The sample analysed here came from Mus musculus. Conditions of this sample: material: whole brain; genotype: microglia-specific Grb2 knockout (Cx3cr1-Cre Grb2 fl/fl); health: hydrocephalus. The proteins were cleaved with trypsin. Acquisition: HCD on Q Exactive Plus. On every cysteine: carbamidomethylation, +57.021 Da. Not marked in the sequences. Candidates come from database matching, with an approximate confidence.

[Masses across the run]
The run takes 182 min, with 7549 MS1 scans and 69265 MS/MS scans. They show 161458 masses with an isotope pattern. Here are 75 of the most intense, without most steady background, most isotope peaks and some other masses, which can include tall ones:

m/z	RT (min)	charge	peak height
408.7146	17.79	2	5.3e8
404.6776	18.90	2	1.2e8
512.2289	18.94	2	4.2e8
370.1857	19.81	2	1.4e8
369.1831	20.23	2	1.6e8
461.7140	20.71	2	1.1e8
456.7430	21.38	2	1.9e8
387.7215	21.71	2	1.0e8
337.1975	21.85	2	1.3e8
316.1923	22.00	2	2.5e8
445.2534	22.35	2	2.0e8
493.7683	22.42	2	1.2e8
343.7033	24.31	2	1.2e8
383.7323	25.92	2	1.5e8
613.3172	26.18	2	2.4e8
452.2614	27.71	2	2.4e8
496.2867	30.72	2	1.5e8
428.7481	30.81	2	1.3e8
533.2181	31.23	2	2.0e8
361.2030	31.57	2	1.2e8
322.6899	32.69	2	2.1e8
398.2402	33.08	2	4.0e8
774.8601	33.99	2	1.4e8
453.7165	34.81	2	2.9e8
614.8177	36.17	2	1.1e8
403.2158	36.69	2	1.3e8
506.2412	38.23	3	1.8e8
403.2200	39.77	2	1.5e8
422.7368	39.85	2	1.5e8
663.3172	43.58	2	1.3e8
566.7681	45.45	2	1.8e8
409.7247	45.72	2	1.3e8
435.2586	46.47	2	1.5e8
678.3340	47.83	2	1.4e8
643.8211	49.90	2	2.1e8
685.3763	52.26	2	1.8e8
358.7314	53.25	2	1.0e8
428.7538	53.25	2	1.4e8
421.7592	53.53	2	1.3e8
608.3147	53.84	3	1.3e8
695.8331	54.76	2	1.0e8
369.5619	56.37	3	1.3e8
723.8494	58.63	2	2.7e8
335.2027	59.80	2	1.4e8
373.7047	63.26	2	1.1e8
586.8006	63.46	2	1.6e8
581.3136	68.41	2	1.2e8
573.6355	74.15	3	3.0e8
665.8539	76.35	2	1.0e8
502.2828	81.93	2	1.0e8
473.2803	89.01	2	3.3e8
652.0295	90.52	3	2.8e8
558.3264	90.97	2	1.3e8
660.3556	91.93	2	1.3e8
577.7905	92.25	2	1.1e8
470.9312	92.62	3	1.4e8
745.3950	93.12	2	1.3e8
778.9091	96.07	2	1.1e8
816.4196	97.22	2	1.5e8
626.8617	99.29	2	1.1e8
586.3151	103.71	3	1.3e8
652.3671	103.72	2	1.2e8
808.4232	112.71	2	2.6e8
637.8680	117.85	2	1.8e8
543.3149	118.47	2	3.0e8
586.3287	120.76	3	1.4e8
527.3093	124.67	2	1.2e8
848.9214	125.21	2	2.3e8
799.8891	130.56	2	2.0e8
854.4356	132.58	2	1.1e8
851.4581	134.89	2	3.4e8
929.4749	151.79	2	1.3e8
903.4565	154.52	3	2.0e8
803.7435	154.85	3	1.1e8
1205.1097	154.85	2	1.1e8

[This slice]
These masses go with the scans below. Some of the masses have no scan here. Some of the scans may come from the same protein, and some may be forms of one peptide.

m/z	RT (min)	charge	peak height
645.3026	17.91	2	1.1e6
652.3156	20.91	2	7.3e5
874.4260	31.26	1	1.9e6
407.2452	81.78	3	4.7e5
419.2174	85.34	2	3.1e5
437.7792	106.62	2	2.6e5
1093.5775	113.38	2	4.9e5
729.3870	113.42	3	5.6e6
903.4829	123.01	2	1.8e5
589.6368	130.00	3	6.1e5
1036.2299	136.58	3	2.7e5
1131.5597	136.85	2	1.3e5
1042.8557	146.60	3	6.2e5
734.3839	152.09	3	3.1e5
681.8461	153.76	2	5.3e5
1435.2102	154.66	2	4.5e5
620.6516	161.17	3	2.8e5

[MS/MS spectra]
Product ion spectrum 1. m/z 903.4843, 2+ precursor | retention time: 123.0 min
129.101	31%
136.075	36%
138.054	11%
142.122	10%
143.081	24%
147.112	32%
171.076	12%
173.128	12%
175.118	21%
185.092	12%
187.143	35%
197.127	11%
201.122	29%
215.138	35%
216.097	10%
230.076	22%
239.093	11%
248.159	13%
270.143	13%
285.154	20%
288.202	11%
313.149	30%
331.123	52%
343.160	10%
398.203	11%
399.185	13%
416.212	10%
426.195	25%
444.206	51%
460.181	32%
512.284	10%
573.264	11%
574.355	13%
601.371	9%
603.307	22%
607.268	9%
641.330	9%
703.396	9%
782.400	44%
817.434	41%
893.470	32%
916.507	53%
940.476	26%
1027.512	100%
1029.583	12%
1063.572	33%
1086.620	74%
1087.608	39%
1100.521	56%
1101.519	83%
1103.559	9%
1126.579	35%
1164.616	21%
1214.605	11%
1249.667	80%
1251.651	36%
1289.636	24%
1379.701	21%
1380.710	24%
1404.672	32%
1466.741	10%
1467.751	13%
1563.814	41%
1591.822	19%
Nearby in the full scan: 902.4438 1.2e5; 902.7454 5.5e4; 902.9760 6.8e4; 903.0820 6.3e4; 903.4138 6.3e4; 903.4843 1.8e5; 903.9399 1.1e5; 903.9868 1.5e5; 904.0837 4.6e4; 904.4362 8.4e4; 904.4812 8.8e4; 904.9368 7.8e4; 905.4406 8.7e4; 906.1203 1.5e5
Matched peaks:
147.112	y1 +K
574.355	y5
703.396	y6 +E
817.434	y7 +N
916.507	y8 +V
1029.583	y9 +I
1086.620	y10 +G
1249.667	y11 +Y
1591.822	y15
215.138	b2 +IT
444.206	b5 +GGD
1103.559	b11
129.101	y1-H2O
197.127	b2-H2O
426.195	b5-H2O
1214.605	b12-H2O
187.143	a2
416.212	a5
216.097	int TGG
230.076	int GGD
331.123	int ENS
343.160	int VNE
136.075	imm Y
Rank 1: ITGGDIYGIVNENSLIK, probability 99%

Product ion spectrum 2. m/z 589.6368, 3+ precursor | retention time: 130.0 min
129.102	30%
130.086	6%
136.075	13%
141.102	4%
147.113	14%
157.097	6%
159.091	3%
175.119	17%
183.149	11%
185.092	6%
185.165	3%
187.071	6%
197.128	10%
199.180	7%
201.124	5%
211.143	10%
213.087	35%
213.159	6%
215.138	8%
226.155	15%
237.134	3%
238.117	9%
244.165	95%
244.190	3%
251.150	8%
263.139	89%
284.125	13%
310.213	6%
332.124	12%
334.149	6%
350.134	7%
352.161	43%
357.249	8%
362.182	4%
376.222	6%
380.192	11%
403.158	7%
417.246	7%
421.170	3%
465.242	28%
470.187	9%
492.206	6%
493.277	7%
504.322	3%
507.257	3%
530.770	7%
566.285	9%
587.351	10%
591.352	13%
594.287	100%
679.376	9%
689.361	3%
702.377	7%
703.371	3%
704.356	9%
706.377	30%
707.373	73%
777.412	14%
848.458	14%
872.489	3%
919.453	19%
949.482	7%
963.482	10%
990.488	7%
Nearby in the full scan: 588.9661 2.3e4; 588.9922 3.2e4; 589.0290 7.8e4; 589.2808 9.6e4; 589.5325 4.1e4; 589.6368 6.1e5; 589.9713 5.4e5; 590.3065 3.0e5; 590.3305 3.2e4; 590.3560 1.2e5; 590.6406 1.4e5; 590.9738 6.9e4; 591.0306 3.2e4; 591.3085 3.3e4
Matched peaks:
147.113	y1 +K
244.165	y2 +P
357.249	y3 +I
504.322	y4 +F
591.352	y5 +S
706.377	y6 +D
777.412	y7 +A
848.458	y8 +A
963.482	y9 +D
530.770	y10++ +P
352.161	b3 +DVH
465.242	b4 +L
594.287	b5 +E
707.373	b6 +I
919.453	b8 +PD
990.488	b9 +A
129.102	y1-H2O
130.086	y1-NH3
226.155	y2-H2O
334.149	b3-H2O
689.361	b6-H2O
679.376	a6
183.149	int IP-CO
185.092	int PD-CO
187.071	int DA
211.143	int IP
213.087	int PD
237.134	int VH
251.150	int HL
284.125	int PDA
332.124	int DSF-H2O
350.134	int DSF
362.182	int HLE-H2O
380.192	int HLE
421.170	int ADSF
470.187	int PDAAD
493.277	int HLEI
Rank 1: DVHLEIPDAADSFIPK, probability 99%

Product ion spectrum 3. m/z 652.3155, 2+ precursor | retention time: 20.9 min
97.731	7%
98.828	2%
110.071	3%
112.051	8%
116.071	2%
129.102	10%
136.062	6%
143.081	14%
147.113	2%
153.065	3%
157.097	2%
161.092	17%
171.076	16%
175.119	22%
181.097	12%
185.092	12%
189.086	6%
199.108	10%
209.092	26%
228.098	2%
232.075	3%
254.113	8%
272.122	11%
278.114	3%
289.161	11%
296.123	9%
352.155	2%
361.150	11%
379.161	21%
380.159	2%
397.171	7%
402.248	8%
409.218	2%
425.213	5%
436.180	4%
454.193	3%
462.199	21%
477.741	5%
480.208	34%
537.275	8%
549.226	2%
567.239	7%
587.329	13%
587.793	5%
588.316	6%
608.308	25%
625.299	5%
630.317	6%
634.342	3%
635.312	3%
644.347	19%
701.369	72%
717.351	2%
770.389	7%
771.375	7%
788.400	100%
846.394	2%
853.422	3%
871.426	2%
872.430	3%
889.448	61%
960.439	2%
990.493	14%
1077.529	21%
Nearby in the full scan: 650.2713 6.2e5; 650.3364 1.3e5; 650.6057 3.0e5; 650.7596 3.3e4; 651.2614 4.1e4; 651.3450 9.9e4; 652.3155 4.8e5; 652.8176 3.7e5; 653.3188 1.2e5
Matched peaks:
175.119	y1 +R
289.161	y2 +N
402.248	y3 +L
587.329	y5 +GQ
644.347	y6 +G
701.369	y7 +G
788.400	y8 +S
889.448	y9 +T
990.493	y10 +T
1077.529	y11 +S
587.793	y12++ +P
770.389	y8-H2O
771.375	y8-NH3
872.430	y9-NH3
209.092	b2-H2O
296.123	b3-H2O
397.171	b4-H2O
199.108	a2
157.097	int PS-CO
161.092	int ST-CO
171.076	int ST-H2O
185.092	int PS
189.086	int ST
Rank 1: EPSTTSGGGQLNR, probability 99%

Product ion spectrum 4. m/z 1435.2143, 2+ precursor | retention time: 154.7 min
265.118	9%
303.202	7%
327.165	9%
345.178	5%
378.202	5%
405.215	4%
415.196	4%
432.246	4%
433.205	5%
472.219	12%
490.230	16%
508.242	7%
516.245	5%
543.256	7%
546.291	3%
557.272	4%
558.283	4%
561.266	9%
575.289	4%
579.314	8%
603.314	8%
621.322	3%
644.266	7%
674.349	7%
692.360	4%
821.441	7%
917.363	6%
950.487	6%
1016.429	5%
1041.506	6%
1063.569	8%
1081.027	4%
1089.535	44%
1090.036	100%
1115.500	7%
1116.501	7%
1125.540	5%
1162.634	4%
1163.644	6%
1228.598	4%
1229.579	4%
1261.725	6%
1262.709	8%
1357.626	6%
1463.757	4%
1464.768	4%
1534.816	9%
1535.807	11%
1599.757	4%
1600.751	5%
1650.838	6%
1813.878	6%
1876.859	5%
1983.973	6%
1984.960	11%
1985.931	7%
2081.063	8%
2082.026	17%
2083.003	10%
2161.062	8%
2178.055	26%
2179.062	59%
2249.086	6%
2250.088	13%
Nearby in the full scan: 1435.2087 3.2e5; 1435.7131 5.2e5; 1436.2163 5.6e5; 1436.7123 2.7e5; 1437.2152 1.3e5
Matched peaks:
303.202	y3 +GVK
432.246	y4 +E
579.314	y5 +F
821.441	y7 +LE
950.487	y8 +E
1063.569	y9 +L
1162.634	y10 +V
1261.725	y11 +V
1463.757	y13 +SD
1534.816	y14 +A
1983.973	y18
2178.055	y20 +PP
1089.535	y20++
2249.086	y21 +A
345.178	b4
508.242	b5 +Y
621.322	b6 +I
692.360	b7 +A
2161.062	y20-NH3
1081.027	y20-NH3++
327.165	b4-H2O
490.230	b5-H2O
603.314	b6-H2O
674.349	b7-H2O
378.202	int TYI
433.205	int FEGV
644.266	int PPGNYD
1090.036	y20++ M+1
1163.644	y10 M+1
1464.768	y13 M+1
1535.807	y14 M+1
1984.960	y18 M+1
2179.062	y20 M+1
2250.088	y21 M+1
Rank 1: GSVTYIAPPGNYDASDVVLELEFEGVK, probability 99%

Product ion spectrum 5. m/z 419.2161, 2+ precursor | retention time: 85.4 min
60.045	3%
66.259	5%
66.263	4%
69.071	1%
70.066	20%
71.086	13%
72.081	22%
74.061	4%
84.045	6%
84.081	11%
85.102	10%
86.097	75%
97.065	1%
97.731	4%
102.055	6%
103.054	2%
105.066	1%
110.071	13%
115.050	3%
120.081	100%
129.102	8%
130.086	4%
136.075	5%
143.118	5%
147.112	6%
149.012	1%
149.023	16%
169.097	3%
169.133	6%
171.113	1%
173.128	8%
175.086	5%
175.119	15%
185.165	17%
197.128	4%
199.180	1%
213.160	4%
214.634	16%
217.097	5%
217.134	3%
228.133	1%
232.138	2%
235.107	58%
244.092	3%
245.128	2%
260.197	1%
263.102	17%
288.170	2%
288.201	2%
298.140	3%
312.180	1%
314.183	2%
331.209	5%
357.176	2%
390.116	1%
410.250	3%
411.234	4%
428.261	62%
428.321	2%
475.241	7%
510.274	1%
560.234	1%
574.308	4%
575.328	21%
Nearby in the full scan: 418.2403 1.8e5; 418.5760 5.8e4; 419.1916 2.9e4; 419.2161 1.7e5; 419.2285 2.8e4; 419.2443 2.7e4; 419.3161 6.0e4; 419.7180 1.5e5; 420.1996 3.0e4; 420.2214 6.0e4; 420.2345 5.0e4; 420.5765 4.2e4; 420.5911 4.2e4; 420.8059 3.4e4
Matched peaks:
175.119	y1 +R
232.138	y2 +G
331.209	y3 +V
428.261	y4 +P
214.634	y4++
575.328	y5 +F
288.170	y5++
263.102	b2 +DF
314.183	y3-NH3
410.250	y4-H2O
411.234	y4-NH3
235.107	a2
169.133	int PV-CO
197.128	int PV
217.134	int FP-CO
245.128	int FP
70.066	imm P
72.081	imm V
120.081	imm F
Rank 1: DFFPVGR, probability 98%

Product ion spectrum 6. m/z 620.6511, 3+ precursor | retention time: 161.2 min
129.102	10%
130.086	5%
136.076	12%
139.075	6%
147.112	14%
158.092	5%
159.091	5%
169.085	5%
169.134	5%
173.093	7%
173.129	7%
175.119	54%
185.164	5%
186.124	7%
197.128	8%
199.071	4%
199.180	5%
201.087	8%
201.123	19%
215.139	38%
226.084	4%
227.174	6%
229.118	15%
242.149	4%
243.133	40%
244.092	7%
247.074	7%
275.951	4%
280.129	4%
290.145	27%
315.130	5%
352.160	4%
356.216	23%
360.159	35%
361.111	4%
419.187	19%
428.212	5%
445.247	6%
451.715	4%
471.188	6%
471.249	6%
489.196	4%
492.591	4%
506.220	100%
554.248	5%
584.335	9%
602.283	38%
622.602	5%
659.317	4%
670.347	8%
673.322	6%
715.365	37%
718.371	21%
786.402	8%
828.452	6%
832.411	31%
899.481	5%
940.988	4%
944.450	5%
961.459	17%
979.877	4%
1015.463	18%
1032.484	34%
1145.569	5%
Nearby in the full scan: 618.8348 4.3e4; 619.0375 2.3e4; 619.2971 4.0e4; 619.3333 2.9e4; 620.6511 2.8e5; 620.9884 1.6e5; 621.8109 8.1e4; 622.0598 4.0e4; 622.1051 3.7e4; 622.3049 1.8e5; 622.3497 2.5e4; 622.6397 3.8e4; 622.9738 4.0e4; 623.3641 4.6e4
Matched peaks:
175.119	y1 +R
290.145	y2 +D
419.187	y3 +E
506.220	y4 +S
718.371	y6 +VL
832.411	y7 +N
961.459	y8 +E
1032.484	y9 +A
1145.569	y10 +I
243.133	b2 +LE
356.216	b3 +L
602.283	b5 +MD
715.365	b6 +I
828.452	b7 +I
899.481	b8 +A
158.092	y1-NH3
489.196	y4-NH3
1015.463	y9-NH3
215.139	a2
173.093	int AE-CO
173.129	int LS-CO
199.180	int II-CO
201.087	int AE
201.123	int LS
227.174	int II
229.118	int DI
244.092	int EN
247.074	int MD
315.130	int AEN
360.159	int LMD
428.212	int IAEN
Rank 1: LELMDIIAENVLSEDR, probability 99%

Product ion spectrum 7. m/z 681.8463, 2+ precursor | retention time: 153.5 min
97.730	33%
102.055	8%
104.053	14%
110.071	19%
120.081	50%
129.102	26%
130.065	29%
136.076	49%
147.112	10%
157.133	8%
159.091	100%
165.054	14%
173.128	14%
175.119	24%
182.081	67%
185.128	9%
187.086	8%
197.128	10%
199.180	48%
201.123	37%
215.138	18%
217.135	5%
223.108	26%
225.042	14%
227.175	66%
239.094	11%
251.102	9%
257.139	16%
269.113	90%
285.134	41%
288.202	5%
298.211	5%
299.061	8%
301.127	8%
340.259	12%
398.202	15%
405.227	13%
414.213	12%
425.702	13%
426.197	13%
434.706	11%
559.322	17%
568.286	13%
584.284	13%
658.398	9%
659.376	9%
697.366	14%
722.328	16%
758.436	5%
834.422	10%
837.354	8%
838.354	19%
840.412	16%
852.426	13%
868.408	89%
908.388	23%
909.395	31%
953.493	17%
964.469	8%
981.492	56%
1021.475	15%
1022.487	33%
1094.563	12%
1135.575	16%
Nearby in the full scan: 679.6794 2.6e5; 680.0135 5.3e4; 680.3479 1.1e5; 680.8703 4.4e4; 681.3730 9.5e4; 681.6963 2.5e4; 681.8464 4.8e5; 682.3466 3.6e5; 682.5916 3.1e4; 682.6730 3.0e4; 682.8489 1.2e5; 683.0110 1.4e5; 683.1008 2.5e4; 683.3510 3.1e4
Matched peaks:
182.081	y1 +Y
269.113	y2 +S
285.134	b2 +HF
568.286	b5 +PSV
868.408	b7 +NW
434.706	b7++
981.492	b8 +L
251.102	y2-H2O
425.702	b7-H2O++
426.197	b7-NH3++
964.469	b8-NH3
257.139	a2
840.412	a7
953.493	a8
173.128	int IS-CO
199.180	int LI-CO
201.123	int IS
227.175	int LI
301.127	int NW
398.202	int PSVN
414.213	int NWL
584.284	int PSVNW
697.366	int PSVNWL
110.071	imm H
120.081	imm F
136.076	imm Y
159.091	imm W
Rank 1: HFPSVNWLISY, probability 85%; HFSPVNWLISY, probability 10%
The order of two neighbouring residues is in doubt.

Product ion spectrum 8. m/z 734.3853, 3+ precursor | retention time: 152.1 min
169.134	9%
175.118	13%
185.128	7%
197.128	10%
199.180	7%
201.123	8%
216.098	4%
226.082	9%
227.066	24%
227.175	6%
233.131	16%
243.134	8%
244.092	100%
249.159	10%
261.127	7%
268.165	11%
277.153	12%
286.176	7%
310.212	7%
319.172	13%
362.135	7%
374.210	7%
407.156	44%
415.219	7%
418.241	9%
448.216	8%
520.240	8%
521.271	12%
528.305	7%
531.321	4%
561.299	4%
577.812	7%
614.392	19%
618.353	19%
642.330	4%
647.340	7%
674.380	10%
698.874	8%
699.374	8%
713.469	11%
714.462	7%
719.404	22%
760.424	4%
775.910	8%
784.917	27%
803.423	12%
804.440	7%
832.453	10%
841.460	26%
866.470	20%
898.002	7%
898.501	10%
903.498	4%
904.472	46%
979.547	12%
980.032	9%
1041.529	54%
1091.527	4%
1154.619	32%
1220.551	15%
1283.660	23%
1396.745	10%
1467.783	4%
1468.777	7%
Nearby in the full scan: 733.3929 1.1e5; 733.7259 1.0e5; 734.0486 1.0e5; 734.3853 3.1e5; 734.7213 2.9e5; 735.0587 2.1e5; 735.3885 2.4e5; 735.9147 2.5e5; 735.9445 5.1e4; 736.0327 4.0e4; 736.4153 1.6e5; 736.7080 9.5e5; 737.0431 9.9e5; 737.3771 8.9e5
Matched peaks:
175.118	y1 +R
319.172	y3 +SG
448.216	y4 +E
561.299	y5 +L
674.380	y6 +L
803.423	y7 +E
904.472	y8 +T
1041.529	y9 +H
521.271	y9++
1154.619	y10 +L
577.812	y10++
1283.660	y11 +E
642.330	y11++
1396.745	y12 +L
698.874	y12++
1467.783	y13 +A
784.917	y14++ +T
841.460	y15++ +L
898.002	y16++ +L
244.092	b2 +DQ
407.156	b3 +Y
520.240	b4 +L
775.910	y14-H2O++
832.453	y15-H2O++
226.082	b2-H2O
227.066	b2-NH3
216.098	a2
185.128	int AL
199.180	int LL-CO
227.175	int LL
243.134	int LE
249.159	int YL-CO
268.165	int LTA-H2O
277.153	int YL
286.176	int LTA
415.219	int TALE
699.374	y12++ M+1
898.501	y16++ M+1
1468.777	y13 M+1
Rank 1: DQYLLTALELHTELLESGR, probability 99%

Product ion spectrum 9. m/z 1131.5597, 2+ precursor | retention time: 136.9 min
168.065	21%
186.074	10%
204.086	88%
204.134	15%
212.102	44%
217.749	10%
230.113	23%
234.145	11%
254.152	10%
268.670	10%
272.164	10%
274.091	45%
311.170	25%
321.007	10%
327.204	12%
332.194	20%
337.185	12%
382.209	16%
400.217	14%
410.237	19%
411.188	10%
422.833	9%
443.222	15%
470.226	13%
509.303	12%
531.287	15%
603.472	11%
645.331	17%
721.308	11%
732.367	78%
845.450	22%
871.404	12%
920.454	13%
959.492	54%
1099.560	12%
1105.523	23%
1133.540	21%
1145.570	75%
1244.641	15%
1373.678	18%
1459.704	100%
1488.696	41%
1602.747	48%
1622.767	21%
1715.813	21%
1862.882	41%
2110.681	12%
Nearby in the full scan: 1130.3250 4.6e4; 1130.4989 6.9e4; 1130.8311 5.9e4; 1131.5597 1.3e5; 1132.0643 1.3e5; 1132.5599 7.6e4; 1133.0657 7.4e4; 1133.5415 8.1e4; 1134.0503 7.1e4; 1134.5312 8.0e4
Matched peaks:
204.134	y2 +GK
332.194	y3 +Q
531.287	y5 +AQ
645.331	y6 +N
732.367	y7 +S
845.450	y8 +L
959.492	y9 +N
1145.570	y10 +W
1244.641	y11 +V
1373.678	y12 +E
1488.696	y13 +D
1602.747	y14 +N
1715.813	y15 +L
1862.882	y16 +F
230.113	b3 +GAT
400.217	b5 +VA
443.222	y4-NH3
212.102	b3-H2O
311.170	b4-H2O
382.209	b5-H2O
1099.560	b11-H2O
Rank 1: GATVAFLNDEVWNLSNAQQGK, probability 99%

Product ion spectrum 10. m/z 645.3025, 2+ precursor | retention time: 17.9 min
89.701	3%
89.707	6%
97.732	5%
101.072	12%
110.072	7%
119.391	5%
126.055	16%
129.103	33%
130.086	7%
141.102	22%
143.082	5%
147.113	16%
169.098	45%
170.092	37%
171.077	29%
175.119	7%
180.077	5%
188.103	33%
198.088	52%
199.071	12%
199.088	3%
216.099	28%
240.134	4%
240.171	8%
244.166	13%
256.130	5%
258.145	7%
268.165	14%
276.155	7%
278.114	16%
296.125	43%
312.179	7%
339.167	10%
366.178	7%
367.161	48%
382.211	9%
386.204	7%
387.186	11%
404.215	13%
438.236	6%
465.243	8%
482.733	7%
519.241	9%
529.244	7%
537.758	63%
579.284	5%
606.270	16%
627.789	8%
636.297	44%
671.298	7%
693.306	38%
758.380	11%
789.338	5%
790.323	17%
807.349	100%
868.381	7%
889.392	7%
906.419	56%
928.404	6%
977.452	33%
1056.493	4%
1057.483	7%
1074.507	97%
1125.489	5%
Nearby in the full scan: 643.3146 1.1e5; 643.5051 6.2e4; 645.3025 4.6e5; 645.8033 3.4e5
Matched peaks:
147.113	y1 +K
276.155	y2 +E
404.215	y3 +Q
519.241	y4 +D
606.270	y5 +S
693.306	y6 +S
807.349	y7 +N
906.419	y8 +V
977.452	y9 +A
1074.507	y10 +P
537.758	y10++
216.099	b2 +QS
129.103	y1-H2O
130.086	y1-NH3
258.145	y2-H2O
386.204	y3-H2O
387.186	y3-NH3
789.338	y7-H2O
790.323	y7-NH3
889.392	y8-NH3
1056.493	y10-H2O
1057.483	y10-NH3
529.244	y10-NH3++
198.088	b2-H2O
199.071	b2-NH3
296.125	b3-NH3
366.178	b4-H2O
367.161	b4-NH3
465.243	b5-H2O
579.284	b6-H2O
868.381	b9-H2O
1125.489	b11-H2O
101.072	a1
188.103	a2
636.297	p-H2O++
141.102	int PA-CO
169.098	int PA
256.130	int SPA
268.165	int PAV
382.211	int PAVN
199.088	b2-H2O M+1
Rank 1: QSPAVNSSDQEK, probability 99%

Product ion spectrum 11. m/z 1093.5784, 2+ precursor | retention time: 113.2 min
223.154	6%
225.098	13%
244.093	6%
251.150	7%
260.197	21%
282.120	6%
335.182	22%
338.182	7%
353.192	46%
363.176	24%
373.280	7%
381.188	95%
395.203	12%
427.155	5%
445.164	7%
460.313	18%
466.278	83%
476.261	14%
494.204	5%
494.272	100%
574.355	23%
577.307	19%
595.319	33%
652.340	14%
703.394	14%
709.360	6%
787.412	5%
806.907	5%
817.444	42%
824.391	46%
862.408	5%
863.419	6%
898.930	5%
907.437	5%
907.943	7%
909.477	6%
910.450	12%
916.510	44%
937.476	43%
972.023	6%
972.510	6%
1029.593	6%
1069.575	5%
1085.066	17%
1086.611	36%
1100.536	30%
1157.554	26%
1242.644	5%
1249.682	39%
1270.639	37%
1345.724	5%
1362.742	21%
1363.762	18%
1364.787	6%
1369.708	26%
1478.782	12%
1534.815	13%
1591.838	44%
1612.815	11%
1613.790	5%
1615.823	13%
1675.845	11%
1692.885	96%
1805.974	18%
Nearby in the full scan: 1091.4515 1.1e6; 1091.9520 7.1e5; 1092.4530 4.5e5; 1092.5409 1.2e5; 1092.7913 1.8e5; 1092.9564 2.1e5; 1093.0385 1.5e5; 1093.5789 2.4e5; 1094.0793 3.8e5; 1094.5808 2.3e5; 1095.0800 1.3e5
Compared with scan 1, this peptide measures about 380.19 Da heavier. Shared peaks include scan 1's y5, y6, y7, y8, y9, y10, y11 and y15. Moved by the same mass: scan 1's b2 to 595.319 (b6 here), b5 to 824.391 (b9 here).
Matched peaks:
260.197	y2 +IK
373.280	y3 +L
460.313	y4 +S
574.355	y5 +N
703.394	y6 +E
817.444	y7 +N
916.510	y8 +V
1029.593	y9 +I
1086.611	y10 +G
1249.682	y11 +Y
1362.742	y12 +I
1534.815	y14 +GD
1591.838	y15 +G
1692.885	y16 +T
1805.974	y17 +I
972.023	y18++ +H
381.188	b4
494.272	b5 +I
595.319	b6 +T
652.340	b7 +G
709.360	b8 +G
824.391	b9 +D
937.476	b10 +I
1100.536	b11 +Y
1157.554	b12 +G
1270.639	b13 +I
1369.708	b14 +V
1612.815	b16 +NE
806.907	b16++
907.437	b18++ +NS
1069.575	y10-NH3
1345.724	y12-NH3
787.412	y15-H2O++
1675.845	y16-NH3
363.176	b4-H2O
476.261	b5-H2O
577.307	b6-H2O
898.930	b18-NH3++
353.192	a4
466.278	a5
909.477	a10
1242.644	a13
1085.066	p-NH3++
223.154	int HI-CO
225.098	int SH
244.093	int NE
251.150	int HI
282.120	int GSH
338.182	int SHI
395.203	int GSHI
445.164	int NENS
907.943	b18++ M+1
Rank 1: VGSHITGGDIYGIVNENSLIK, probability 99%

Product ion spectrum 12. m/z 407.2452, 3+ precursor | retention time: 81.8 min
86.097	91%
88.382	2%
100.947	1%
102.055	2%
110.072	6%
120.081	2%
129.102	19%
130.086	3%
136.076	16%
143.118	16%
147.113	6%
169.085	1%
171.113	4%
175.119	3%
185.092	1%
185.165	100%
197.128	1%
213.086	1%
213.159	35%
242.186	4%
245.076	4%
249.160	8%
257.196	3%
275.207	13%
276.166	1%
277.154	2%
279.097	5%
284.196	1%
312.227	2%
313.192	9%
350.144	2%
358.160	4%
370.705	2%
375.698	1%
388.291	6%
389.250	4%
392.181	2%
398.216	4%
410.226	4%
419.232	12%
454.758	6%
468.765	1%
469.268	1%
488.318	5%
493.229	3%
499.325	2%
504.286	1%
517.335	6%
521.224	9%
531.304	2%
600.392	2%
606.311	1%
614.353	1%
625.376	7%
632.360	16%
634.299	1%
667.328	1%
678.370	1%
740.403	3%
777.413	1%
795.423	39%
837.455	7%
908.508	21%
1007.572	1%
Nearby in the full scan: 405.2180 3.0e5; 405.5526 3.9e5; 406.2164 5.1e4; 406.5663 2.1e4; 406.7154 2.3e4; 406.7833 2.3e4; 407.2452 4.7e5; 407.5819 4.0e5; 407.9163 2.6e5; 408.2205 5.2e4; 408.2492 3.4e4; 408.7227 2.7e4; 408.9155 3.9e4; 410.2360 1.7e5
Matched peaks:
175.119	y1 +R
276.166	y2 +T
389.250	y3 +I
488.318	y4 +V
625.376	y5 +H
313.192	y5++
740.403	y6 +D
370.705	y6++
837.455	y7 +P
419.232	y7++
468.765	y8++ +V
171.113	b2 +GL
284.196	b3 +L
410.226	y7-H2O++
143.118	a2
350.144	int PDH
86.097	imm L/I
110.072	imm H
469.268	y8++ M+1
Rank 1: GLLVPDHVITR, probability 99%

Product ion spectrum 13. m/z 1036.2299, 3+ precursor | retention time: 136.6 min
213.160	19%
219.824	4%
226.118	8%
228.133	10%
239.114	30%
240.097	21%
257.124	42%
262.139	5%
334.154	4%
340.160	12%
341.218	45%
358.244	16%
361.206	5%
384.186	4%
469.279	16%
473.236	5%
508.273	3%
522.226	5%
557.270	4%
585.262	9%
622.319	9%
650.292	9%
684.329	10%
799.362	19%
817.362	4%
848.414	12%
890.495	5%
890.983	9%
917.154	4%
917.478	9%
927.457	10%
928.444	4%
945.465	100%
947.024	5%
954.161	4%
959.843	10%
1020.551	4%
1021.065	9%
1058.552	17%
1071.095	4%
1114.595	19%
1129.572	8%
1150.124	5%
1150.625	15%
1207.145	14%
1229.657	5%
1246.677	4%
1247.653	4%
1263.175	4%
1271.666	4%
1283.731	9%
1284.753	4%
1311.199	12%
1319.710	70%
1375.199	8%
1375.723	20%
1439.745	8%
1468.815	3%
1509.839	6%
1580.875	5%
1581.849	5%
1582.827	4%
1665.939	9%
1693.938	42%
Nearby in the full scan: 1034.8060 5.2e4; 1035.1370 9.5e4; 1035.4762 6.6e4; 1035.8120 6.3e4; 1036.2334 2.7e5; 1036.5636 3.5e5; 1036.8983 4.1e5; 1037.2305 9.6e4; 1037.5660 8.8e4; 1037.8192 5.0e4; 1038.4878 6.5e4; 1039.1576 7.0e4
Matched peaks:
262.139	y2 +DK
361.206	y3 +V
508.273	y4 +F
622.319	y5 +N
848.414	y7 +PE
945.465	y8 +P
473.236	y8++
1058.552	y9 +L
1509.839	y14
1665.939	y15 +R
890.495	y16++ +N
947.024	y17++ +I
1020.551	y18++ +F
1071.095	y19++ +T
1114.595	y20++ +S
1150.124	y21++ +A
1207.145	y22++ +N
1319.710	y24++ +PQ
213.160	b2 +LV
341.218	b3 +Q
469.279	b4 +Q
927.457	y8-H2O
928.444	y8-NH3
1311.199	y24-NH3++
1375.199	y25-NH3++
226.118	int QP
228.133	int VQ
257.124	int QQ
340.160	int PQN
585.262	int PPENF
Rank 1: LVQQPQNASTFINRPALGILPPENFVDK, probability 99%

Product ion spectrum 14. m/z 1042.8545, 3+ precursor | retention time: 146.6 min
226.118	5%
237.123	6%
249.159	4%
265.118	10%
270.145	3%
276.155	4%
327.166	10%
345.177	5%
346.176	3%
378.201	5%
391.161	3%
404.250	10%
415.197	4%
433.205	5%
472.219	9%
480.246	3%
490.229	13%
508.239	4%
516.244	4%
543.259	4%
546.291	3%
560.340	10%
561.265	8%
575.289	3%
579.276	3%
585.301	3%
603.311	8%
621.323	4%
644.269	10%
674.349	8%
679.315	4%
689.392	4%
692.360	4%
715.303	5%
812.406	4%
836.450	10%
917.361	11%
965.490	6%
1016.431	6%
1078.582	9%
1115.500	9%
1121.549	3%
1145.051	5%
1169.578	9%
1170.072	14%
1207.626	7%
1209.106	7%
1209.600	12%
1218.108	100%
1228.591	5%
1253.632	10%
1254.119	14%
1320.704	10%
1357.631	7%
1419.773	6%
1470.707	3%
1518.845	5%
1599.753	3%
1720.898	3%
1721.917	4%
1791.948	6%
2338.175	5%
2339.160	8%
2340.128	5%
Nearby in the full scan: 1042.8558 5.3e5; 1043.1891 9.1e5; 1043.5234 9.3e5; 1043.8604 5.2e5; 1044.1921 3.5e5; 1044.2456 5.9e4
Relative to scan 4, this peptide measures about 257.13 Da heavier. The peaks in common include scan 4's b4, b5, b6 and b7. Shifted by that mass: scan 4's y3 to 560.340 (y5 here), y5 to 836.450 (y7 here), y7 to 1078.582 (y9 here), y8 to 1207.626 (y10 here), y9 to 1320.704 (y11 here).
Matched peaks:
276.155	y2 +EK
404.250	y3 +K
560.340	y5 +GV
689.392	y6 +E
836.450	y7 +F
965.490	y8 +E
1078.582	y9 +L
1207.626	y10 +E
1320.704	y11 +L
1419.773	y12 +V
1518.845	y13 +V
1720.898	y15 +SD
1791.948	y16 +A
2338.175	y21
1169.578	y21++
1218.108	y22++ +P
1253.632	y23++ +A
345.177	b4
508.239	b5 +Y
621.323	b6 +I
692.360	b7 +A
1209.106	y22-H2O++
1209.600	y22-NH3++
226.118	b3-H2O
327.166	b4-H2O
490.229	b5-H2O
603.311	b6-H2O
674.349	b7-H2O
480.246	a5
237.123	int TY-CO
265.118	int TY
378.201	int TYI
644.269	int PPGNYD
1170.072	y21++ M+1
2339.160	y21 M+1
Rank 1: GSVTYIAPPGNYDASDVVLELEFEGVKEK, probability 99%

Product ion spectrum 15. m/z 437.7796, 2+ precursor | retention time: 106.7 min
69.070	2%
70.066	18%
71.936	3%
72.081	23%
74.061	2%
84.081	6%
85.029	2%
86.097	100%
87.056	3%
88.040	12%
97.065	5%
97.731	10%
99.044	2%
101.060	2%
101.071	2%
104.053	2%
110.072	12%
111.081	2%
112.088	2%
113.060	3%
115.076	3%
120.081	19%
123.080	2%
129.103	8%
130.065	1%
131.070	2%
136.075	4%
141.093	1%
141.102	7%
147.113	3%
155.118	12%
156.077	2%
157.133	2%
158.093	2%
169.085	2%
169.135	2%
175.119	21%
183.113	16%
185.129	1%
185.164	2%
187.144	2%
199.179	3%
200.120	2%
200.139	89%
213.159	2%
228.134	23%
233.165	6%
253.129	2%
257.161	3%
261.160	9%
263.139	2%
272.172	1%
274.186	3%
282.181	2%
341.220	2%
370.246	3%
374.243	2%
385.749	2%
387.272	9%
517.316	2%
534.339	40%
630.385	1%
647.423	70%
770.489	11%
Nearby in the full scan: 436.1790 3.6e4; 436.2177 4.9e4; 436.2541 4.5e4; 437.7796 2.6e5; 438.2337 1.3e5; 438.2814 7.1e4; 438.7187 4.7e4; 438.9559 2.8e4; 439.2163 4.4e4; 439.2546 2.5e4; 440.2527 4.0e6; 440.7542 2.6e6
Matched peaks:
175.119	y1 +R
274.186	y2 +V
387.272	y3 +L
534.339	y4 +F
647.423	y5 +I
228.134	b2 +NI
341.220	b3 +I
158.093	y1-NH3
257.161	y2-NH3
370.246	y3-NH3
517.316	y4-NH3
87.056	a1
200.139	a2
185.164	int LV-CO
213.159	int LV
233.165	int IF-CO
261.160	int IF
374.243	int IIF
72.081	imm V
86.097	imm L/I
112.088	imm R-NH3
120.081	imm F
Rank 1: NIIFLVR, probability 98%

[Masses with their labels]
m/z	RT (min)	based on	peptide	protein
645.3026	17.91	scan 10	QSPAVNSSDQEK	Relch
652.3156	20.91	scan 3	EPSTTSGGGQLNR	Relch
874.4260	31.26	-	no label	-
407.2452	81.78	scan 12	GLLVPDHVITR	Ak4
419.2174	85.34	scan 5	DFFPVGR	Cryzl1
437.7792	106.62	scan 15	NIIFLVR	Vps33a
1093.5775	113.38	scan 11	VGSHITGGDIYGIVNENSLIK	Atp6v1a
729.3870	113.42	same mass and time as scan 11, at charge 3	VGSHITGGDIYGIVNENSLIK	Atp6v1a
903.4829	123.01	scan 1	ITGGDIYGIVNENSLIK	Atp6v1a
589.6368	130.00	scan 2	DVHLEIPDAADSFIPK	Relch
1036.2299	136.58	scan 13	LVQQPQNASTFINRPALGILPPENFVDK	Abat
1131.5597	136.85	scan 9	GATVAFLNDEVWNLSNAQQGK	Cryzl1
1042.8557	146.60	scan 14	GSVTYIAPPGNYDASDVVLELEFEGVKEK	Atp6v1a
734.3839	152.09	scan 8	DQYLLTALELHTELLESGR	Relch
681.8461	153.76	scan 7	HFPSVNWLISY	Atp6v1a
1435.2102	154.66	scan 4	GSVTYIAPPGNYDASDVVLELEFEGVK	Atp6v1a
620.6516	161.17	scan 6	LELMDIIAENVLSEDR	Vps33a

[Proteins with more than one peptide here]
- Scans 1, 4, 7, 11 and 14: 5 peptides of V-type proton ATPase catalytic subunit A (Atp6v1a, P50516). These scans cover residues 143-163, 174-202 and 444-454 of its 617 residues.
- Scans 2, 3, 8 and 10: 4 peptides of RAB11-binding protein RELCH (Relch, Q148V7). These scans cover residues 104-122, 165-177, 421-432 and 435-450 of its 1216 residues.
- Scans 5 and 9: 2 peptides of Quinone oxidoreductase-like protein 1 (Cryzl1, Q921W4). These scans cover residues 58-64 and 278-298 of its 348 residues.
- Scans 6 and 15: 2 peptides of Vacuolar protein sorting-associated protein 33A (Vps33a, Q9D2N9). These scans cover residues 78-84 and 87-102 of its 598 residues.